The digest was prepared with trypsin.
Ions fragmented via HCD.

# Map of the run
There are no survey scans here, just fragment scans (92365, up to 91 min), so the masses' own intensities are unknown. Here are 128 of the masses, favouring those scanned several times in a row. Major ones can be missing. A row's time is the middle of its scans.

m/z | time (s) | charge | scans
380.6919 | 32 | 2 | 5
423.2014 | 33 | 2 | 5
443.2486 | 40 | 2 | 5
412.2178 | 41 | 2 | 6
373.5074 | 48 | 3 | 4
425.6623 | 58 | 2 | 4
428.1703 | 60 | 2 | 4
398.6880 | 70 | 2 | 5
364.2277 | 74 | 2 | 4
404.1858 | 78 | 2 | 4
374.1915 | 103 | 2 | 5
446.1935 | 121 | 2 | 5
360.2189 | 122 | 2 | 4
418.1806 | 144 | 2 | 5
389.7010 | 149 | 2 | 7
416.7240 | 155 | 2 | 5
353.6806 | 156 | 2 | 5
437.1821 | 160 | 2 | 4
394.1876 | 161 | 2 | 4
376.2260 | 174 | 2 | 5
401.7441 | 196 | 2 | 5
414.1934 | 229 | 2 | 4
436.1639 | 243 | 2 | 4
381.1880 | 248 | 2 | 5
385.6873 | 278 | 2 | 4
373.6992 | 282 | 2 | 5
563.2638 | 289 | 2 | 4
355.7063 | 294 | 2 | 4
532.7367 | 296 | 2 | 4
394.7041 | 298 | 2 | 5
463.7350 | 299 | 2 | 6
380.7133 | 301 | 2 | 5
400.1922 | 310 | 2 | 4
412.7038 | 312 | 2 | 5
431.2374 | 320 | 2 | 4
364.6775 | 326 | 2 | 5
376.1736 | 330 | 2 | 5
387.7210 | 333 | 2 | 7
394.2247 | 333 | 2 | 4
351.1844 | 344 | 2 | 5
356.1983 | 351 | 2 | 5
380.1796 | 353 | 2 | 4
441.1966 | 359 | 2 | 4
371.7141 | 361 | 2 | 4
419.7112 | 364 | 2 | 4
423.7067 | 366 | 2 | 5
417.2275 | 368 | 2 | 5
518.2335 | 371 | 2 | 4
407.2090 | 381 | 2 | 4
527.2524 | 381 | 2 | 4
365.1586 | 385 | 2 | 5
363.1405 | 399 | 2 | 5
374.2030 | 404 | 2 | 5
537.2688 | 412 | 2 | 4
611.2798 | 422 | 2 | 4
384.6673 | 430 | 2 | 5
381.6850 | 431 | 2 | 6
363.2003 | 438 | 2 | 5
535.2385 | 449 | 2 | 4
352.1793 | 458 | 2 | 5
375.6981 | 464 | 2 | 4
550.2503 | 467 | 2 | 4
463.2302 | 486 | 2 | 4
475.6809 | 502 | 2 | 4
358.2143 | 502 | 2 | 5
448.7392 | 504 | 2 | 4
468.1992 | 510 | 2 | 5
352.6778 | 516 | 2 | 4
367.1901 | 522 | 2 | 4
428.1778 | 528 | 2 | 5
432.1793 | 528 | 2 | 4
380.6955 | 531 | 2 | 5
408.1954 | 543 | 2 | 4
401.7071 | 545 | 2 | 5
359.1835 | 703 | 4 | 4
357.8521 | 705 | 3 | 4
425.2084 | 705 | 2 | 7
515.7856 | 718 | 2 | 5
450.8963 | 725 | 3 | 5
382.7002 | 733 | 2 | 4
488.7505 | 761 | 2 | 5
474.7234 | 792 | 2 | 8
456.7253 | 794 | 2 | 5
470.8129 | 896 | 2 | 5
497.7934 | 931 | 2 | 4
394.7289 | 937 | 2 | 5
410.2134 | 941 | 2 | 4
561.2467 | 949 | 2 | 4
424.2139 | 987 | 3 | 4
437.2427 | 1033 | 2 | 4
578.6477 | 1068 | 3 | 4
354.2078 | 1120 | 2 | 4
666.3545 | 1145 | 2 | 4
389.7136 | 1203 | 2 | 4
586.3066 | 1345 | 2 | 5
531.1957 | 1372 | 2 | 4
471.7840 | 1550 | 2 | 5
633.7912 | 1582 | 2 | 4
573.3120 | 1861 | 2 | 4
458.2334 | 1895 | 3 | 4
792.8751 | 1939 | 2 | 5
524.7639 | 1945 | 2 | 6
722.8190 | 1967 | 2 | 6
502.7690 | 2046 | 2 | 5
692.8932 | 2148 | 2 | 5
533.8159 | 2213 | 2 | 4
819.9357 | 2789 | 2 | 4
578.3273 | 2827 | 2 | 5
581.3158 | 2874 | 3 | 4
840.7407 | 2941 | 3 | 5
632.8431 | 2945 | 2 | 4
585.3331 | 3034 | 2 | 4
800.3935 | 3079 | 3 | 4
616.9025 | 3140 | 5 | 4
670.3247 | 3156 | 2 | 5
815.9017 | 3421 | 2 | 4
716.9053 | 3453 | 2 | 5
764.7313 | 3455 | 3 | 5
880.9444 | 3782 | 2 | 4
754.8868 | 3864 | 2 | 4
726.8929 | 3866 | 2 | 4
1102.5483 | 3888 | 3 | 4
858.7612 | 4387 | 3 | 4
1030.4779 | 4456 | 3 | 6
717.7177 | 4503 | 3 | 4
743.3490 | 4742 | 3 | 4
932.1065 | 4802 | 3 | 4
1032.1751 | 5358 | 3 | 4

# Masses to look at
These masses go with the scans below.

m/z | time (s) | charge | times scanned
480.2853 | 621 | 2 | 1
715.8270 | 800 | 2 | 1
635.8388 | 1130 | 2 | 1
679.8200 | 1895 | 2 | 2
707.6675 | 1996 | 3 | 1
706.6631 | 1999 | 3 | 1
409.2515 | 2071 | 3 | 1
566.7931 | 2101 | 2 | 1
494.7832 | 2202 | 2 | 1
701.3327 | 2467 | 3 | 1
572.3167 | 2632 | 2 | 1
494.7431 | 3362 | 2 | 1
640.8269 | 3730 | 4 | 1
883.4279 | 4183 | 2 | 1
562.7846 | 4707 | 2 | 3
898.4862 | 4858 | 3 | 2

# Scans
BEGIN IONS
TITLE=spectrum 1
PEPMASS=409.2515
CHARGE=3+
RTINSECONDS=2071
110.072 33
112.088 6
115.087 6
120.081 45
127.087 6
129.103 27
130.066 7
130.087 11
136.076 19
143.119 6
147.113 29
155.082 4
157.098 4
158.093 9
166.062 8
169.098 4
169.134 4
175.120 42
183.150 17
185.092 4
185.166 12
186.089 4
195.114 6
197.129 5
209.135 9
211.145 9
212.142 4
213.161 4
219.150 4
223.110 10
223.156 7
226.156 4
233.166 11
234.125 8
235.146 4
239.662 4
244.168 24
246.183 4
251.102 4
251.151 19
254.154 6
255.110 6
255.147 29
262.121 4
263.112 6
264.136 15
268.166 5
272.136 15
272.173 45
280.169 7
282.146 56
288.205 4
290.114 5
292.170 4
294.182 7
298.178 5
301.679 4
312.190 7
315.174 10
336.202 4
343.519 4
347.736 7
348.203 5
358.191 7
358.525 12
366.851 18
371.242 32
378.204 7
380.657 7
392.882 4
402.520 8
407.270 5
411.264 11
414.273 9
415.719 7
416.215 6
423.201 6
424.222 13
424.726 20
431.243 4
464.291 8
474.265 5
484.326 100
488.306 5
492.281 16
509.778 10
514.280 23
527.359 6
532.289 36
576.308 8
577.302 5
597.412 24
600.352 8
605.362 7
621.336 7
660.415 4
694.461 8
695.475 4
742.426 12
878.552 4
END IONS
Rank 1: LHPPSPLLVPR (confidence 99%)
Peak assignments:
110.07: immonium H
112.09: immonium R-NH3
158.09: y1-NH3
175.12: y1
223.16: a2
251.15: b2
255.15: y2-NH3
264.14: internal-PPS-H2O
272.17: y2
280.17: internal-SPL-H2O
282.15: internal-PPS
298.18: internal-SPL
315.17: b6^2+
347.74: y6^2+
348.20: b3
371.24: y3
411.26: internal-SPLL
484.33: y4
488.31: y9^2+
492.28: internal-PPSPL
514.28: b5-H2O
532.29: b5
597.41: y5
694.46: y6
742.43: b7
878.55: y8

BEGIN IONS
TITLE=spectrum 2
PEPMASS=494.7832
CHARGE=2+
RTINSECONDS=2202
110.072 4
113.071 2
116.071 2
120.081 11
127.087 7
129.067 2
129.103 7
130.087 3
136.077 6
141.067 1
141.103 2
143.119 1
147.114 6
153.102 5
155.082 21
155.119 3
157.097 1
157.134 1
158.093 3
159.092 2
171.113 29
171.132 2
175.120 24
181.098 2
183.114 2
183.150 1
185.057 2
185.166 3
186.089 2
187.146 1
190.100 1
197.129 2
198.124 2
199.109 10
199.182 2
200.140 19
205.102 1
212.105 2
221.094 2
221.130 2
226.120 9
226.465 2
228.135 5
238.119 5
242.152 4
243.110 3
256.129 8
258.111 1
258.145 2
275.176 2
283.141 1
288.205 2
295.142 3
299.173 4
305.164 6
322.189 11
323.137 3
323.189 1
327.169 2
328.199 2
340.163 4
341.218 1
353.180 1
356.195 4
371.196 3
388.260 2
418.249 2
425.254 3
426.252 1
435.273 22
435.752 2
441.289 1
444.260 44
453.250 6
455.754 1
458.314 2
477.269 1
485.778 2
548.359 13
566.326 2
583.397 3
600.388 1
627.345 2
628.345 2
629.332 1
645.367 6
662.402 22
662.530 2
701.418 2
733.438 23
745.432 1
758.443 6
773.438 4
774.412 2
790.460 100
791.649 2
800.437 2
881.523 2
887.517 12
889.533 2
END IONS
Rank 1: TPGANIIFR (confidence 99%)
Peak assignments:
120.08: immonium F
127.09: internal-PG-CO
129.07: internal-GA
155.08: internal-PG
158.09: y1-NH3
171.11: a2
175.12: y1
181.10: b2-H2O
186.09: internal-AN
199.11: b2
226.12: internal-PGA
228.14: a3
238.12: b3-H2O
243.11: internal-GAN
256.13: b3
299.17: a4
305.16: y2-NH3
322.19: y2
323.19: y5-NH3^2+
327.17: b4
340.16: internal-PGAN
341.22: internal-NII
356.20: internal-GANI
418.25: y3-NH3
435.27: y3
435.75: y8-NH3^2+
444.26: y8^2+
453.25: internal-PGANI
485.78: parent-H2O^2+
548.36: y4
662.40: y5
733.44: y6
773.44: y7-NH3
790.46: y7
887.52: y8

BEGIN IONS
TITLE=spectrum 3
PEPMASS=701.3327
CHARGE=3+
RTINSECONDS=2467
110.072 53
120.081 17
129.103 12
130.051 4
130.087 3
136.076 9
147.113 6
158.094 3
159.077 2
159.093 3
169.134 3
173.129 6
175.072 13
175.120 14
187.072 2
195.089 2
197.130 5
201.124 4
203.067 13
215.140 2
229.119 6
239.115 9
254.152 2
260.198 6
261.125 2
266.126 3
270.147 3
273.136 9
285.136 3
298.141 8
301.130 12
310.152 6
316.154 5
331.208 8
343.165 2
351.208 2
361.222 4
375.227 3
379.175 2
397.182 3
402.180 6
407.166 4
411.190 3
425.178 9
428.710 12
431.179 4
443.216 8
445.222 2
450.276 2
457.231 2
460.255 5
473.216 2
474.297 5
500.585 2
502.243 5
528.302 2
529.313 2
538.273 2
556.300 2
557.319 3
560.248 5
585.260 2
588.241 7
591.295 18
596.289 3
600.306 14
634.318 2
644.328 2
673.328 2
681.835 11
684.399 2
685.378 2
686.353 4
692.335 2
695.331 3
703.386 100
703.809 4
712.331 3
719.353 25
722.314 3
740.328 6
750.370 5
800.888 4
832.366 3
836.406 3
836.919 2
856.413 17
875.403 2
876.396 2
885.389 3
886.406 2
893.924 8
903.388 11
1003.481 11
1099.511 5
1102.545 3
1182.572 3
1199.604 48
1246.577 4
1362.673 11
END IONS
Rank 1: DSIDATHYPVFHQMEGVR (confidence 99%)
Peak assignments:
110.07: immonium H
120.08: immonium F
136.08: immonium Y
158.09: y1-NH3
159.08: internal-DA-CO
169.13: internal-PV-CO
173.13: internal-SI-CO
175.07: a2
175.12: y1
187.07: internal-DA
197.13: internal-PV
201.12: internal-SI
203.07: b2
229.12: internal-ID
239.12: internal-TH
261.13: internal-YP
266.13: internal-HQ
273.14: internal-HY-CO
285.14: internal-FH
298.14: b3-H2O
301.13: internal-HY
310.15: internal-ATH
316.15: b3
331.21: y3
402.18: internal-THY
425.18: internal-DATH
428.71: y7^2+
431.18: b4
460.26: y4
473.22: internal-ATHY
502.24: y8^2+
585.26: b6-H2O
591.30: y5
596.29: y15^3+
600.31: y10^2+
673.33: y11-NH3^2+
681.84: y11^2+
695.33: parent-H2O^3+
712.33: a7
719.35: y6
722.31: b7-H2O
740.33: b7
750.37: y12^2+
800.89: y13^2+
836.41: y14^2+
856.41: y7
893.92: y15^2+
903.39: b8
1003.48: y8
1099.51: b10
1102.55: y9
1182.57: y10-NH3
1199.60: y10
1246.58: b11
1362.67: y11

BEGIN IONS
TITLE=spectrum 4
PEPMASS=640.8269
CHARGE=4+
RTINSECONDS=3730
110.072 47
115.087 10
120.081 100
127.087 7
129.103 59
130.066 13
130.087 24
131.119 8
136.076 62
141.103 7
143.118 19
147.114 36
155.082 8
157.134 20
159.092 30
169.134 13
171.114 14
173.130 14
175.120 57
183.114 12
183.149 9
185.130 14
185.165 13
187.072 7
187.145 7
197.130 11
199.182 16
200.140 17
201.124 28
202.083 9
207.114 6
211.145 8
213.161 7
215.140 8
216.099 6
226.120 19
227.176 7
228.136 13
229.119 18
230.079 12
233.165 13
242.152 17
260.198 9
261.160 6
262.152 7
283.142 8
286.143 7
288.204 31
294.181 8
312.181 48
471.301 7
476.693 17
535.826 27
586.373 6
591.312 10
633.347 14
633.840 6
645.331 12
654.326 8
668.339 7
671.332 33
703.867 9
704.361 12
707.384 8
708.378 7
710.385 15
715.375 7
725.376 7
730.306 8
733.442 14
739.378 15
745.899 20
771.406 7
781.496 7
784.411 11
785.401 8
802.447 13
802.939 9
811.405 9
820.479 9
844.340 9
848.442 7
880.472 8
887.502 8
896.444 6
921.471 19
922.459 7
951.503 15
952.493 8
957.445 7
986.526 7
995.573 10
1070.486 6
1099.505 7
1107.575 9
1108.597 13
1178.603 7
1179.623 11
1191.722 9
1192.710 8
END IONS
Rank 1: NDGESNLNIIAIQASVHLPFDHR (confidence 99%)
Peak assignments:
110.07: immonium H
120.08: immonium F
175.12: y1
202.08: a2
230.08: b2
312.18: y2
645.33: y11-NH3^2+
671.33: y5
710.39: y12^2+
730.31: b7
745.90: y13^2+
784.41: y6
802.45: y14^2+
844.34: b8
921.47: y7
957.45: b9
1107.58: y9
1178.60: y10

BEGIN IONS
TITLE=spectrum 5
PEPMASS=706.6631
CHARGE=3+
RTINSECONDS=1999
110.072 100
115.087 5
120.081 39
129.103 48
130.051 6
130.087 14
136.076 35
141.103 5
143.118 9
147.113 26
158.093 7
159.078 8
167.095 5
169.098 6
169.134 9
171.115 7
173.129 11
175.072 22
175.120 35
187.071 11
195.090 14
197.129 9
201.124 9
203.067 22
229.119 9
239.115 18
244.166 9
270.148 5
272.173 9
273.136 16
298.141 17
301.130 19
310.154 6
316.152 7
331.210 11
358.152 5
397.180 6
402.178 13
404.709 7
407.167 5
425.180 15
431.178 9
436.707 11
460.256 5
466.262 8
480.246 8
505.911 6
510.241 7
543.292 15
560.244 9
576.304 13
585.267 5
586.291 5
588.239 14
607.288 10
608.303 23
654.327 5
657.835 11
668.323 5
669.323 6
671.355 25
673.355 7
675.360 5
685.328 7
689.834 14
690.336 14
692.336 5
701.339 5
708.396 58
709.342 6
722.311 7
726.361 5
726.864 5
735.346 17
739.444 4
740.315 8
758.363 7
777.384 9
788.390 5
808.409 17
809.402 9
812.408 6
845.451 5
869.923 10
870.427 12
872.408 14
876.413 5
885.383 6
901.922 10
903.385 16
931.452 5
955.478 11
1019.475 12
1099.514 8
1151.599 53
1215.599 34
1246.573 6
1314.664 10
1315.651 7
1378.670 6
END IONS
Compared with scan 3, this peptide measures about 15.99 Da heavier. Shared peaks include that scan's b3, b4, b8, b10, b11, y1, y3 and y4. Shifted by that mass, divided by the ion's charge: scan 3's y5 to 607.29, y6 to 735.35, y7 to 872.41, y7^2+ to 436.71, y8 to 1019.48.
Rank 1: DSIDATHYPVFHQM(+15.99)EGVR (confidence 99%)
Peak assignments:
110.07: immonium H
120.08: immonium F
136.08: immonium Y
158.09: y1-NH3
159.08: internal-DA-CO
169.13: internal-PV-CO
173.13: internal-SI-CO
175.07: a2
175.12: y1
187.07: internal-DA
197.13: internal-PV
201.12: internal-SI
203.07: b2
229.12: internal-ID
239.12: internal-TH
273.14: internal-HY-CO
298.14: b3-H2O
301.13: internal-HY
310.15: internal-ATH
316.15: b3
331.21: y3
402.18: internal-THY
404.71: y7-CH4SO^2+
425.18: internal-DATH
431.18: b4
436.71: y7^2+
460.26: y4
510.24: y8^2+
543.29: y5-CH4SO
576.30: y10-CH4SO^2+
607.29: y5
608.30: y10^2+
657.84: y11-CH4SO^2+
668.32: y17^3+
685.33: parent-CH4SO^3+
689.83: y11^2+
690.34: y11^2+ M+1
722.31: b7-H2O
726.36: y12-CH4SO^2+
726.86: y12-CH4SO^2+ M+1
735.35: y6
758.36: y12^2+
808.41: y7-CH4SO
869.92: y15-CH4SO^2+
870.43: y15-CH4SO^2+ M+1
872.41: y7
885.38: b8-H2O
901.92: y15^2+
903.39: b8
955.48: y8-CH4SO
1019.48: y8
1099.51: b10
1151.60: y10-CH4SO
1215.60: y10
1246.57: b11
1314.66: y11-CH4SO
1378.67: y11

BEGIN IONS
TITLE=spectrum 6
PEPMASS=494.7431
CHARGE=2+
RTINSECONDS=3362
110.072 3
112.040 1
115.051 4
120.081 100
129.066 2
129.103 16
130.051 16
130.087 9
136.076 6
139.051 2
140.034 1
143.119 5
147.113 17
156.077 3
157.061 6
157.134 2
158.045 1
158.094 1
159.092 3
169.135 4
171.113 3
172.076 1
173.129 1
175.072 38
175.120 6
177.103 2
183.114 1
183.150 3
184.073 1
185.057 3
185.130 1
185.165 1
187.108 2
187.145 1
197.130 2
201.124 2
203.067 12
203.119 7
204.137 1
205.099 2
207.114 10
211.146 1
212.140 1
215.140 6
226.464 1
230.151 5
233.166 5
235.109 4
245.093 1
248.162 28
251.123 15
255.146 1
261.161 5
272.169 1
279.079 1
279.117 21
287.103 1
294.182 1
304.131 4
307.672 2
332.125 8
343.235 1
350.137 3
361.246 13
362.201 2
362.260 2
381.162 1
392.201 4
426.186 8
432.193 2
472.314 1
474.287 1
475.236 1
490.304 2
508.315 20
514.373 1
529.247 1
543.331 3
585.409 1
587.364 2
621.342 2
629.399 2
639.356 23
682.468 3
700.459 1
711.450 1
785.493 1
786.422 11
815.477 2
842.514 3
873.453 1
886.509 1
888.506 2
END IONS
Rank 1: DSFMFLTK (confidence 99%)
Peak assignments:
120.08: immonium F
129.10: y1-H2O
130.09: y1-NH3
147.11: y1
175.07: a2
185.06: b2-H2O
187.15: internal-LT-CO
197.13: internal-LT-H2O
203.07: b2
207.11: internal-SF-CO
215.14: internal-LT
230.15: y2-H2O
233.17: internal-FL-CO
235.11: internal-SF
248.16: y2
251.12: internal-FM-CO
261.16: internal-FL
279.12: internal-FM
332.13: b3-H2O
343.24: y3-H2O
350.14: b3
361.25: y3
392.20: internal-MFL
426.19: internal-FMF
490.30: y4-H2O
508.32: y4
621.34: y5-H2O
639.36: y5
786.42: y6
873.45: y7
Probable co-eluting peptide: FGGVDLILR (2+, m/z 495.29): y1 175.12, b2 205.10, y4 514.37, y5 629.40, y7 785.49, y8 842.51

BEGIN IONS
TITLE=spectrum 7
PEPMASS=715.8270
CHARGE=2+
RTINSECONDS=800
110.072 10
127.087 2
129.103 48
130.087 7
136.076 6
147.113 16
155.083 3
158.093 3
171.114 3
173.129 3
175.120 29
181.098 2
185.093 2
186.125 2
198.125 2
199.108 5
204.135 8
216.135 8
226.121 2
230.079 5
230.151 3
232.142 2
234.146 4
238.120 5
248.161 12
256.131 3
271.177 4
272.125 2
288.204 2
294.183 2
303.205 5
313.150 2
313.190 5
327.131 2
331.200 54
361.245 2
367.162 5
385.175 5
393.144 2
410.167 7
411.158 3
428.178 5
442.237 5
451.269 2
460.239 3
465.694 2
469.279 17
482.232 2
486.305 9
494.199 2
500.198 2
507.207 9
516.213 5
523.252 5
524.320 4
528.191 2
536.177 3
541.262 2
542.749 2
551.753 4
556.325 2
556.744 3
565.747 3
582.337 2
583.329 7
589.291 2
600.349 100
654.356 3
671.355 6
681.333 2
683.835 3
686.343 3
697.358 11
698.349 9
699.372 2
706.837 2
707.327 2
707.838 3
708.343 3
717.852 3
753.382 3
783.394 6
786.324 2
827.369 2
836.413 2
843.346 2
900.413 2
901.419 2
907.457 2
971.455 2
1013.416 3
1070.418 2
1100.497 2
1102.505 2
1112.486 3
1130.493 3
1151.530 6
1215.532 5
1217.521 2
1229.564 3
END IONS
Rank 1: SKDEAM(+15.99)NDYITK (confidence 90%)
Peak assignments:
129.10: y1-H2O
130.09: y1-NH3
136.08: immonium Y
147.11: y1
198.13: b2-H2O
199.11: b2-NH3
216.14: b2
230.15: y2-H2O
248.16: y2
313.15: b3-H2O
361.25: y3
683.84: parent-CH4SO^2+
753.38: y6
836.41: y7-CH4SO
843.35: b8-CH4SO
900.41: y7
907.46: y8-CH4SO
971.46: y8
1070.42: b9
1100.50: y9
1151.53: y10-CH4SO
1215.53: y10

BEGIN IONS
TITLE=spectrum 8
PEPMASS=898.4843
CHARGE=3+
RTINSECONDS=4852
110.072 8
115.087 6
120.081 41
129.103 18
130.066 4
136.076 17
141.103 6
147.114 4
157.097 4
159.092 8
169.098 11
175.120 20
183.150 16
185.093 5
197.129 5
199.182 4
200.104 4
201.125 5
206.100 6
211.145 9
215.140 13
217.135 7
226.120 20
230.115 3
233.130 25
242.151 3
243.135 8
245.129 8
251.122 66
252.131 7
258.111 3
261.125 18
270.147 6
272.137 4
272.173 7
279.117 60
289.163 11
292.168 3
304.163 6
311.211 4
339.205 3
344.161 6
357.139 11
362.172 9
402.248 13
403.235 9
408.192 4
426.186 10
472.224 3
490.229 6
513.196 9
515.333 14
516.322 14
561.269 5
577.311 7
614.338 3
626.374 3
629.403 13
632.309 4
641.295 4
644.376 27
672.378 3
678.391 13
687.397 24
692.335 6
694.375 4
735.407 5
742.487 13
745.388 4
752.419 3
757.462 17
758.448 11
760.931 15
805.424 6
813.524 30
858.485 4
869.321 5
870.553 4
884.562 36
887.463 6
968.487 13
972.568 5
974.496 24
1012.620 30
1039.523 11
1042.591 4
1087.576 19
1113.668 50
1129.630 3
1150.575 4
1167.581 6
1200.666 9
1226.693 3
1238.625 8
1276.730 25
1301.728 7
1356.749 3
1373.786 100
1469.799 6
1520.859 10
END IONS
Rank 1: LTYKPVVGNLQEIAQAYIDSFAPR (confidence 90%)
Peak assignments:
120.08: immonium F
136.08: immonium Y
175.12: y1
197.13: b2-H2O
215.14: b2
272.17: y2
289.16: y5^2+
577.31: y5
692.34: y6
805.42: y7
968.49: y8
972.57: b9
1039.52: y9
1167.58: y10
1238.63: y11

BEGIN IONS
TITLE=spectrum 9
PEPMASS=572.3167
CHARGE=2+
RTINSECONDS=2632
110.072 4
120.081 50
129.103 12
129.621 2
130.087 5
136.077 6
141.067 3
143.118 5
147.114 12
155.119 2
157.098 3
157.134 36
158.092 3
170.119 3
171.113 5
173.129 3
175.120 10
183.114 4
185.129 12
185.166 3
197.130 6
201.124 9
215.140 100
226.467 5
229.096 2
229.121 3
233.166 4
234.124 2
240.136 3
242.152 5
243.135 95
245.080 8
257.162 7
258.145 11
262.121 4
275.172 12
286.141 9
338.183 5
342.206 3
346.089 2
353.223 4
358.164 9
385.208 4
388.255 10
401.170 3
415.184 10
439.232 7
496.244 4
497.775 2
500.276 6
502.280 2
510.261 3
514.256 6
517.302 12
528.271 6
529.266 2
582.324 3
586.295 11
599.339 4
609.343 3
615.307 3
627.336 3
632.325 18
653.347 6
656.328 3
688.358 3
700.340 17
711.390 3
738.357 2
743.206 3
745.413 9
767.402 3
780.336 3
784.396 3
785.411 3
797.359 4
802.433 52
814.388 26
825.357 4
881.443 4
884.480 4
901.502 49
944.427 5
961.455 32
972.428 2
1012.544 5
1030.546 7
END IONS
Rank 1: LEVGLDELQK (confidence 99%)
Peak assignments:
129.10: y1-H2O
130.09: y1-NH3
143.12: internal-GL-CO
147.11: y1
157.10: internal-VG
171.11: internal-GL
201.12: internal-EV-CO
215.14: a2
229.12: internal-EV
242.15: internal-LQ
243.14: b2
245.08: internal-DE
257.16: y2-H2O
258.15: y2-NH3
275.17: y2
286.14: internal-EVG
342.21: b3
358.16: internal-LDE
385.21: internal-VGLD
388.26: y3
415.18: internal-GLDE
500.28: y4-NH3
517.30: y4
599.34: a6
615.31: y5-NH3
627.34: b6
632.33: y5
745.41: y6
785.41: y7-NH3
802.43: y7
884.48: y8-NH3
901.50: y8
1012.54: y9-H2O
1030.55: y9

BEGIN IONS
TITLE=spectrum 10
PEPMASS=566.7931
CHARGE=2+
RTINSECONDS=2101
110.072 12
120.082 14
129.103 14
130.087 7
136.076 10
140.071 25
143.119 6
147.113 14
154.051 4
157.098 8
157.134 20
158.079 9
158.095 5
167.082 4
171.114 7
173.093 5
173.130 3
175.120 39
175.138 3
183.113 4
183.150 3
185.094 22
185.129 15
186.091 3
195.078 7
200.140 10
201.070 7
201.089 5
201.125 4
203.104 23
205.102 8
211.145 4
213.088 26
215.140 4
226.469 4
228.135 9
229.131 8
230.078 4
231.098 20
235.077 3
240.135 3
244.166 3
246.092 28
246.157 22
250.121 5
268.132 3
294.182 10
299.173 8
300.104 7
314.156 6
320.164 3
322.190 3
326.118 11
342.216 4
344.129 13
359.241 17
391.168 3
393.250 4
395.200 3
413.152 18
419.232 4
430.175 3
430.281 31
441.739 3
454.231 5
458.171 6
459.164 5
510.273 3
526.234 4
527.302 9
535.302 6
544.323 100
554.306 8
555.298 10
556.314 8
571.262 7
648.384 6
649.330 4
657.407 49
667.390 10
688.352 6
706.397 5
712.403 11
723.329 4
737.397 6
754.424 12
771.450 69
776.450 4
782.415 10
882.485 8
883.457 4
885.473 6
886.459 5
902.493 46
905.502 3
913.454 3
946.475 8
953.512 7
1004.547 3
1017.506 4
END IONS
Rank 1: ETMNINALAR (confidence 99%)
Peak assignments:
157.13: internal-AL-CO
158.10: y1-NH3
175.12: y1
185.13: internal-AL
200.14: internal-NI-CO
203.10: a2
213.09: b2-H2O
228.14: internal-NI
229.13: y2-NH3
231.10: b2
246.09: internal-MN
246.16: y2
299.17: internal-INA
342.22: y3-NH3
344.13: b3-H2O
359.24: y3
430.28: y4
458.17: b4-H2O
544.32: y5
571.26: b5-H2O
657.41: y6
754.42: y7-NH3
771.45: y7
885.47: y8-NH3
902.49: y8
Probable co-eluting peptide: GGDEQLNVFR (2+, m/z 567.78): b3 230.08, y2 322.19, y4 535.30, y5 648.38, y6 776.45

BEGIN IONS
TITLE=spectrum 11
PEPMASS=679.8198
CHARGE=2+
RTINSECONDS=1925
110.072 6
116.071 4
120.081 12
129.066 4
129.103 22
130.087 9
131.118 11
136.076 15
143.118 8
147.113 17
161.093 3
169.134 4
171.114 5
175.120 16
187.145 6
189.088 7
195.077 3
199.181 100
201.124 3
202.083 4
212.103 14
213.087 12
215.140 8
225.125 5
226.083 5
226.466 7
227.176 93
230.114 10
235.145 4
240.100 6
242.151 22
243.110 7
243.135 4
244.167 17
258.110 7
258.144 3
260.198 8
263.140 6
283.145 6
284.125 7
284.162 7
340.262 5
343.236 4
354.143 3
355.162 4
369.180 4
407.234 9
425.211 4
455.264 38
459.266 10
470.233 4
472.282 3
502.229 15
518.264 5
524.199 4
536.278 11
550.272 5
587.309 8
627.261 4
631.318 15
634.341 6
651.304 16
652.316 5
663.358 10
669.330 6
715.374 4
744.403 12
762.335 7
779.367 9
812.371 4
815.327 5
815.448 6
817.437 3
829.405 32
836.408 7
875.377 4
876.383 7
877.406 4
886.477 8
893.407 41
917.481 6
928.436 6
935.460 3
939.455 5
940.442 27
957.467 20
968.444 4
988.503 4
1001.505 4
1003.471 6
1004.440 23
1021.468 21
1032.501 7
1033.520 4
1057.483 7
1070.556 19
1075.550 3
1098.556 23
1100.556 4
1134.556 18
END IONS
Rank 1: STIELSTSDYDK (confidence 90%)
Peak assignments:
129.10: y1-H2O
130.09: y1-NH3
136.08: immonium Y
147.11: y1
161.09: a2
189.09: b2
284.16: b3-H2O
425.21: y3
627.26: y5
631.32: b6
815.33: y7
928.44: y8
1057.48: y9

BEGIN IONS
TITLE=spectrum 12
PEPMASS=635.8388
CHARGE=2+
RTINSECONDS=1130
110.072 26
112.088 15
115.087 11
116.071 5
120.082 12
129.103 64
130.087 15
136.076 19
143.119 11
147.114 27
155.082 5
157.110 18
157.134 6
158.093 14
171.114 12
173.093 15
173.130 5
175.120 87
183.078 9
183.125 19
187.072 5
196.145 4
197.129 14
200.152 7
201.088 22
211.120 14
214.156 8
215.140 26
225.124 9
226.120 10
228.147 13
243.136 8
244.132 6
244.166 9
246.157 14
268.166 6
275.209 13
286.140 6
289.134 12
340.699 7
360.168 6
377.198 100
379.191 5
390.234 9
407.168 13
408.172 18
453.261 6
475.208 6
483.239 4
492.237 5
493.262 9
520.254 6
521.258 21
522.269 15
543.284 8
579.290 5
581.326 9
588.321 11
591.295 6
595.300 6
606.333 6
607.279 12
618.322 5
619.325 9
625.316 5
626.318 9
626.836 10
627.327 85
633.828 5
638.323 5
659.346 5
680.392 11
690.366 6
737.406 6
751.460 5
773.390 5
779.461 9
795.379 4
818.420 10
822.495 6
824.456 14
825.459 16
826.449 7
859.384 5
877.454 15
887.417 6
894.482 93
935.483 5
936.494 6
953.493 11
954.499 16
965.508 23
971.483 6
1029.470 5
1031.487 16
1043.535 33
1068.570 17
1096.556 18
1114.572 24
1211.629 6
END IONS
Rank 1: RAPQQVVDAMR (confidence 99%)
Peak assignments:
112.09: immonium R-NH3
157.11: y1-H2O
158.09: y1-NH3
175.12: y1
187.07: internal-DA
200.15: a2
211.12: b2-NH3
226.12: internal-PQ
228.15: b2
286.14: internal-VDA
289.13: y2-NH3
340.70: b6^2+
360.17: y3-NH3
377.20: y3
390.23: b7^2+
453.26: b4
522.27: y9^2+
581.33: b5
591.30: y5
626.84: parent-H2O^2+
627.33: parent-NH3^2+
680.39: b6
690.37: y6
751.46: a7
779.46: b7
818.42: y7
877.45: b8-NH3
894.48: b8
965.51: b9
1043.54: y9
1068.57: a10
1096.56: b10
1114.57: y10

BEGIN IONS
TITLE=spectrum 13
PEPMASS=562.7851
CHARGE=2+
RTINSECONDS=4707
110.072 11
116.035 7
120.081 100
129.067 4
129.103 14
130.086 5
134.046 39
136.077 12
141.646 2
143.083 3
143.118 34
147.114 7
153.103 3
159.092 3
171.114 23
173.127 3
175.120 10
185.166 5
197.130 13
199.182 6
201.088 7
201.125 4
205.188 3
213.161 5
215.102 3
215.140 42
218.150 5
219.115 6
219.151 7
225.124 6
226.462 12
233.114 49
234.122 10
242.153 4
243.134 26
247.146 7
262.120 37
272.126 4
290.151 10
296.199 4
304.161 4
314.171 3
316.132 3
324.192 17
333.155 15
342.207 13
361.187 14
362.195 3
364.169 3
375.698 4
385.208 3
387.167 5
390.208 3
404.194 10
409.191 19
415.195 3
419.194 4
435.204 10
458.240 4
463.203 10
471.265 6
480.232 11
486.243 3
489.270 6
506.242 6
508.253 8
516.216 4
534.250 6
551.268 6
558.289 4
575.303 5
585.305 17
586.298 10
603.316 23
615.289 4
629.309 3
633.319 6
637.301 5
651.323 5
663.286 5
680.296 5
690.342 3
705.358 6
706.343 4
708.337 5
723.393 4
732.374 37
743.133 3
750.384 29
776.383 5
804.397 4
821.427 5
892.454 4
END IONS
Rank 1: EIVFNFAAVD (confidence 99%)
Peak assignments:
116.04: y1-H2O
120.08: immonium F
134.05: y1
143.08: internal-AA
143.12: internal-AV-CO
171.11: internal-AV
185.17: internal-IV-CO
213.16: internal-IV
215.10: y2-H2O
215.14: a2
219.12: internal-FA
219.15: internal-VF-CO
225.12: b2-H2O
233.11: y2
242.15: internal-AAV
243.13: b2
247.15: internal-VF
262.12: internal-FN
290.15: internal-FAA
324.19: b3-H2O
333.16: internal-NFA
342.21: b3
361.19: internal-VFN
404.19: internal-NFAA
409.19: internal-FNF
471.27: b4-H2O
489.27: b4
585.31: b5-H2O
586.30: b5-NH3
603.32: b5
732.37: b6-H2O
750.38: b6
804.40: b7-NH3
821.43: b7
892.45: b8

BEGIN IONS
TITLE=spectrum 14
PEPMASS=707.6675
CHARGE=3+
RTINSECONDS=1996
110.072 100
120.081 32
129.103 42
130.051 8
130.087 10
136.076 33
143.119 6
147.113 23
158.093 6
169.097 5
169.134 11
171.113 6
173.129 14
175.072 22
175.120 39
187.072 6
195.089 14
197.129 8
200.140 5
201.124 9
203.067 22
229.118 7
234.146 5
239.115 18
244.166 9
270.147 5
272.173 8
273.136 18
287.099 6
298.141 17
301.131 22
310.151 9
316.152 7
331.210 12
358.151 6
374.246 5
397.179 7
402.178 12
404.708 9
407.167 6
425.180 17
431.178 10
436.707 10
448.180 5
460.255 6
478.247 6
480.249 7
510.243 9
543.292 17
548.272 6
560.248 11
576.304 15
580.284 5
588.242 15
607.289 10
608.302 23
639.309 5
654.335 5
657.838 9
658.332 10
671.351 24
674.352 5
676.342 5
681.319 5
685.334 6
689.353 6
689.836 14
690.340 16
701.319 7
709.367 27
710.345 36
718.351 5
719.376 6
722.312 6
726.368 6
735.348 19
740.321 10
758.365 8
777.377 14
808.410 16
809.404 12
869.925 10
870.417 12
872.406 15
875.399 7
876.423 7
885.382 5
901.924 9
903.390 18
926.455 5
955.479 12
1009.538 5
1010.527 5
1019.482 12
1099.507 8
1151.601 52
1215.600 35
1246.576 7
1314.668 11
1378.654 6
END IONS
Rank 1: DSIDATHYPVFHQM(+15.99)EGVR via the M+3 peak (confidence 99%)
Peak assignments:
110.07: immonium H
120.08: immonium F
136.08: immonium Y
158.09: y1-NH3
169.13: internal-PV-CO
173.13: internal-SI-CO
175.07: a2
175.12: y1
187.07: internal-DA
197.13: internal-PV
201.12: internal-SI
203.07: b2
229.12: internal-ID
239.12: internal-TH
273.14: internal-HY-CO
298.14: b3-H2O
301.13: internal-HY
310.15: internal-ATH
316.15: b3
331.21: y3
402.18: internal-THY
404.71: y7-CH4SO^2+
425.18: internal-DATH
431.18: b4
436.71: y7^2+
460.26: y4
510.24: y8^2+
543.29: y5-CH4SO
576.30: y10-CH4SO^2+
607.29: y5
608.30: y10^2+
639.31: y16^3+
657.84: y11-CH4SO^2+
671.35: y6-CH4SO
681.32: y11-NH3^2+
685.33: parent-CH4SO^3+
689.84: y11^2+
690.34: y11^2+ M+1
722.31: b7-H2O
726.37: y12-CH4SO^2+
735.35: y6
740.32: b7
758.37: y12^2+
808.41: y7-CH4SO
869.93: y15-CH4SO^2+
872.41: y7
875.40: a8
885.38: b8-H2O
901.92: y15^2+
903.39: b8
955.48: y8-CH4SO
1019.48: y8
1099.51: b10
1151.60: y10-CH4SO
1215.60: y10
1246.58: b11
1314.67: y11-CH4SO
1378.65: y11

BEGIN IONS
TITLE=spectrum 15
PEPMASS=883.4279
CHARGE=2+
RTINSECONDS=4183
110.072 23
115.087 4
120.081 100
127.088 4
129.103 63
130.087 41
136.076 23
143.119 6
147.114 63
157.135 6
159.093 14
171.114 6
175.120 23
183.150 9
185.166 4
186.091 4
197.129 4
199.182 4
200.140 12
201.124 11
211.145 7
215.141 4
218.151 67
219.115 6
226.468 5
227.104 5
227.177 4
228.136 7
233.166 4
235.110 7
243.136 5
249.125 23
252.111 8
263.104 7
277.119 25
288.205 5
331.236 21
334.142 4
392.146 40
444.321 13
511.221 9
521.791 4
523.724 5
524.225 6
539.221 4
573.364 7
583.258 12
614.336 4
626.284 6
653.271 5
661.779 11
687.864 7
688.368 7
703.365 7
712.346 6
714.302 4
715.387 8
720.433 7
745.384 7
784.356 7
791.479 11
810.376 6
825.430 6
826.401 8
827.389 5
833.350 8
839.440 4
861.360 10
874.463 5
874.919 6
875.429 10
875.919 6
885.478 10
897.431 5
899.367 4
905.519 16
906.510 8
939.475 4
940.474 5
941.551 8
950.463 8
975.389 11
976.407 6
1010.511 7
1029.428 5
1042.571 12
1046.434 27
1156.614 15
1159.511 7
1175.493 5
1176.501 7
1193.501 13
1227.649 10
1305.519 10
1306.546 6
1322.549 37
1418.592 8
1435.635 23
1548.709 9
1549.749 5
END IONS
Rank 1: FEDFANHNAFELLAK (confidence 99%)
Peak assignments:
110.07: immonium H
120.08: immonium F
129.10: y1-H2O
130.09: y1-NH3
147.11: y1
199.18: internal-LL-CO
200.14: y2-H2O
201.12: y2-NH3
215.14: internal-EL-CO
218.15: y2
219.12: internal-FA
227.18: internal-LL
235.11: internal-DF-CO
243.14: internal-EL
249.13: a2
252.11: internal-NH
263.10: internal-DF
277.12: b2
331.24: y3
334.14: internal-DFA
392.15: b3
444.32: y4
511.22: a4
521.79: y9^2+
523.72: b9^2+
524.23: b9^2+ M+1
539.22: b4
573.36: y5
614.34: y11^2+
653.27: b11-NH3^2+
661.78: b11^2+
687.86: y12^2+
688.37: y12^2+ M+1
720.43: y6
745.38: y13^2+
791.48: y7
810.38: b14^2+
861.36: b7
874.92: parent-NH3^2+
905.52: y8
975.39: b8
1042.57: y9
1046.43: b9
1156.61: y10
1175.49: b10-H2O
1176.50: b10-H2O M+1
1193.50: b10
1227.65: y11
1305.52: b11-NH3
1322.55: b11
1418.59: b12-NH3
1435.64: b12
1548.71: b13

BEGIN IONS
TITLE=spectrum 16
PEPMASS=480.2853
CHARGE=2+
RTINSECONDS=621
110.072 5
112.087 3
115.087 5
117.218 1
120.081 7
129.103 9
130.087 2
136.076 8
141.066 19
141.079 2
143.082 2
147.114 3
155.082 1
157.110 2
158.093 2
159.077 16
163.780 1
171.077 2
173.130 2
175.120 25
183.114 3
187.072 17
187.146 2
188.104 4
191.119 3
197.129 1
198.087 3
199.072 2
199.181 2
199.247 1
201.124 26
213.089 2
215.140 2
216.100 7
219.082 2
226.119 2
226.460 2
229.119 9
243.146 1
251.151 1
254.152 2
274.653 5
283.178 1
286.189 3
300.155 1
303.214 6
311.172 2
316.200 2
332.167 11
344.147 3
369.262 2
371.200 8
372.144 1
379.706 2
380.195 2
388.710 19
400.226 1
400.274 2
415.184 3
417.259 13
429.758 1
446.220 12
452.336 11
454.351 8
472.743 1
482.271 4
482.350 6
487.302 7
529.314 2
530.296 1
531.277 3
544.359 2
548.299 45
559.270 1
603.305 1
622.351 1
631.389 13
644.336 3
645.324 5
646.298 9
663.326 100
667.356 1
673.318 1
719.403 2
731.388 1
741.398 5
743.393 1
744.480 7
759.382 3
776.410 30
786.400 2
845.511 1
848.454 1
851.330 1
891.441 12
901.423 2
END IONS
Rank 1: NTISQIKR (confidence 90%)
Peak assignments:
112.09: immonium R-NH3
157.11: y1-H2O
158.09: y1-NH3
175.12: y1
188.10: a2
198.09: b2-H2O
199.07: b2-NH3
216.10: b2
286.19: y2-NH3
303.21: y2
311.17: b3-H2O
316.20: y5^2+
544.36: y4
631.39: y5
744.48: y6
845.51: y7

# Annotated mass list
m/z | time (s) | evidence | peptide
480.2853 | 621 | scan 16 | NTISQIKR
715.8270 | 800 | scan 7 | SKDEAM(+15.99)NDYITK
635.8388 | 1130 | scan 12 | RAPQQVVDAMR
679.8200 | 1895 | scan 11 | STIELSTSDYDK
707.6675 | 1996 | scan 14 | DSIDATHYPVFHQM(+15.99)EGVR via the M+3 peak
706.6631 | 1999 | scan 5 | DSIDATHYPVFHQM(+15.99)EGVR
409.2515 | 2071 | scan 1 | LHPPSPLLVPR
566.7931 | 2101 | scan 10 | ETMNINALAR
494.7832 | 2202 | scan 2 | TPGANIIFR
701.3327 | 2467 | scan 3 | DSIDATHYPVFHQMEGVR
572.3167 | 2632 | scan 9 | LEVGLDELQK
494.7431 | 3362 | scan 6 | DSFMFLTK
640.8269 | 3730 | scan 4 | NDGESNLNIIAIQASVHLPFDHR
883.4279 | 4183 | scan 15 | FEDFANHNAFELLAK
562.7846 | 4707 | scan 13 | EIVFNFAAVD
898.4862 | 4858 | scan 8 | LTYKPVVGNLQEIAQAYIDSFAPR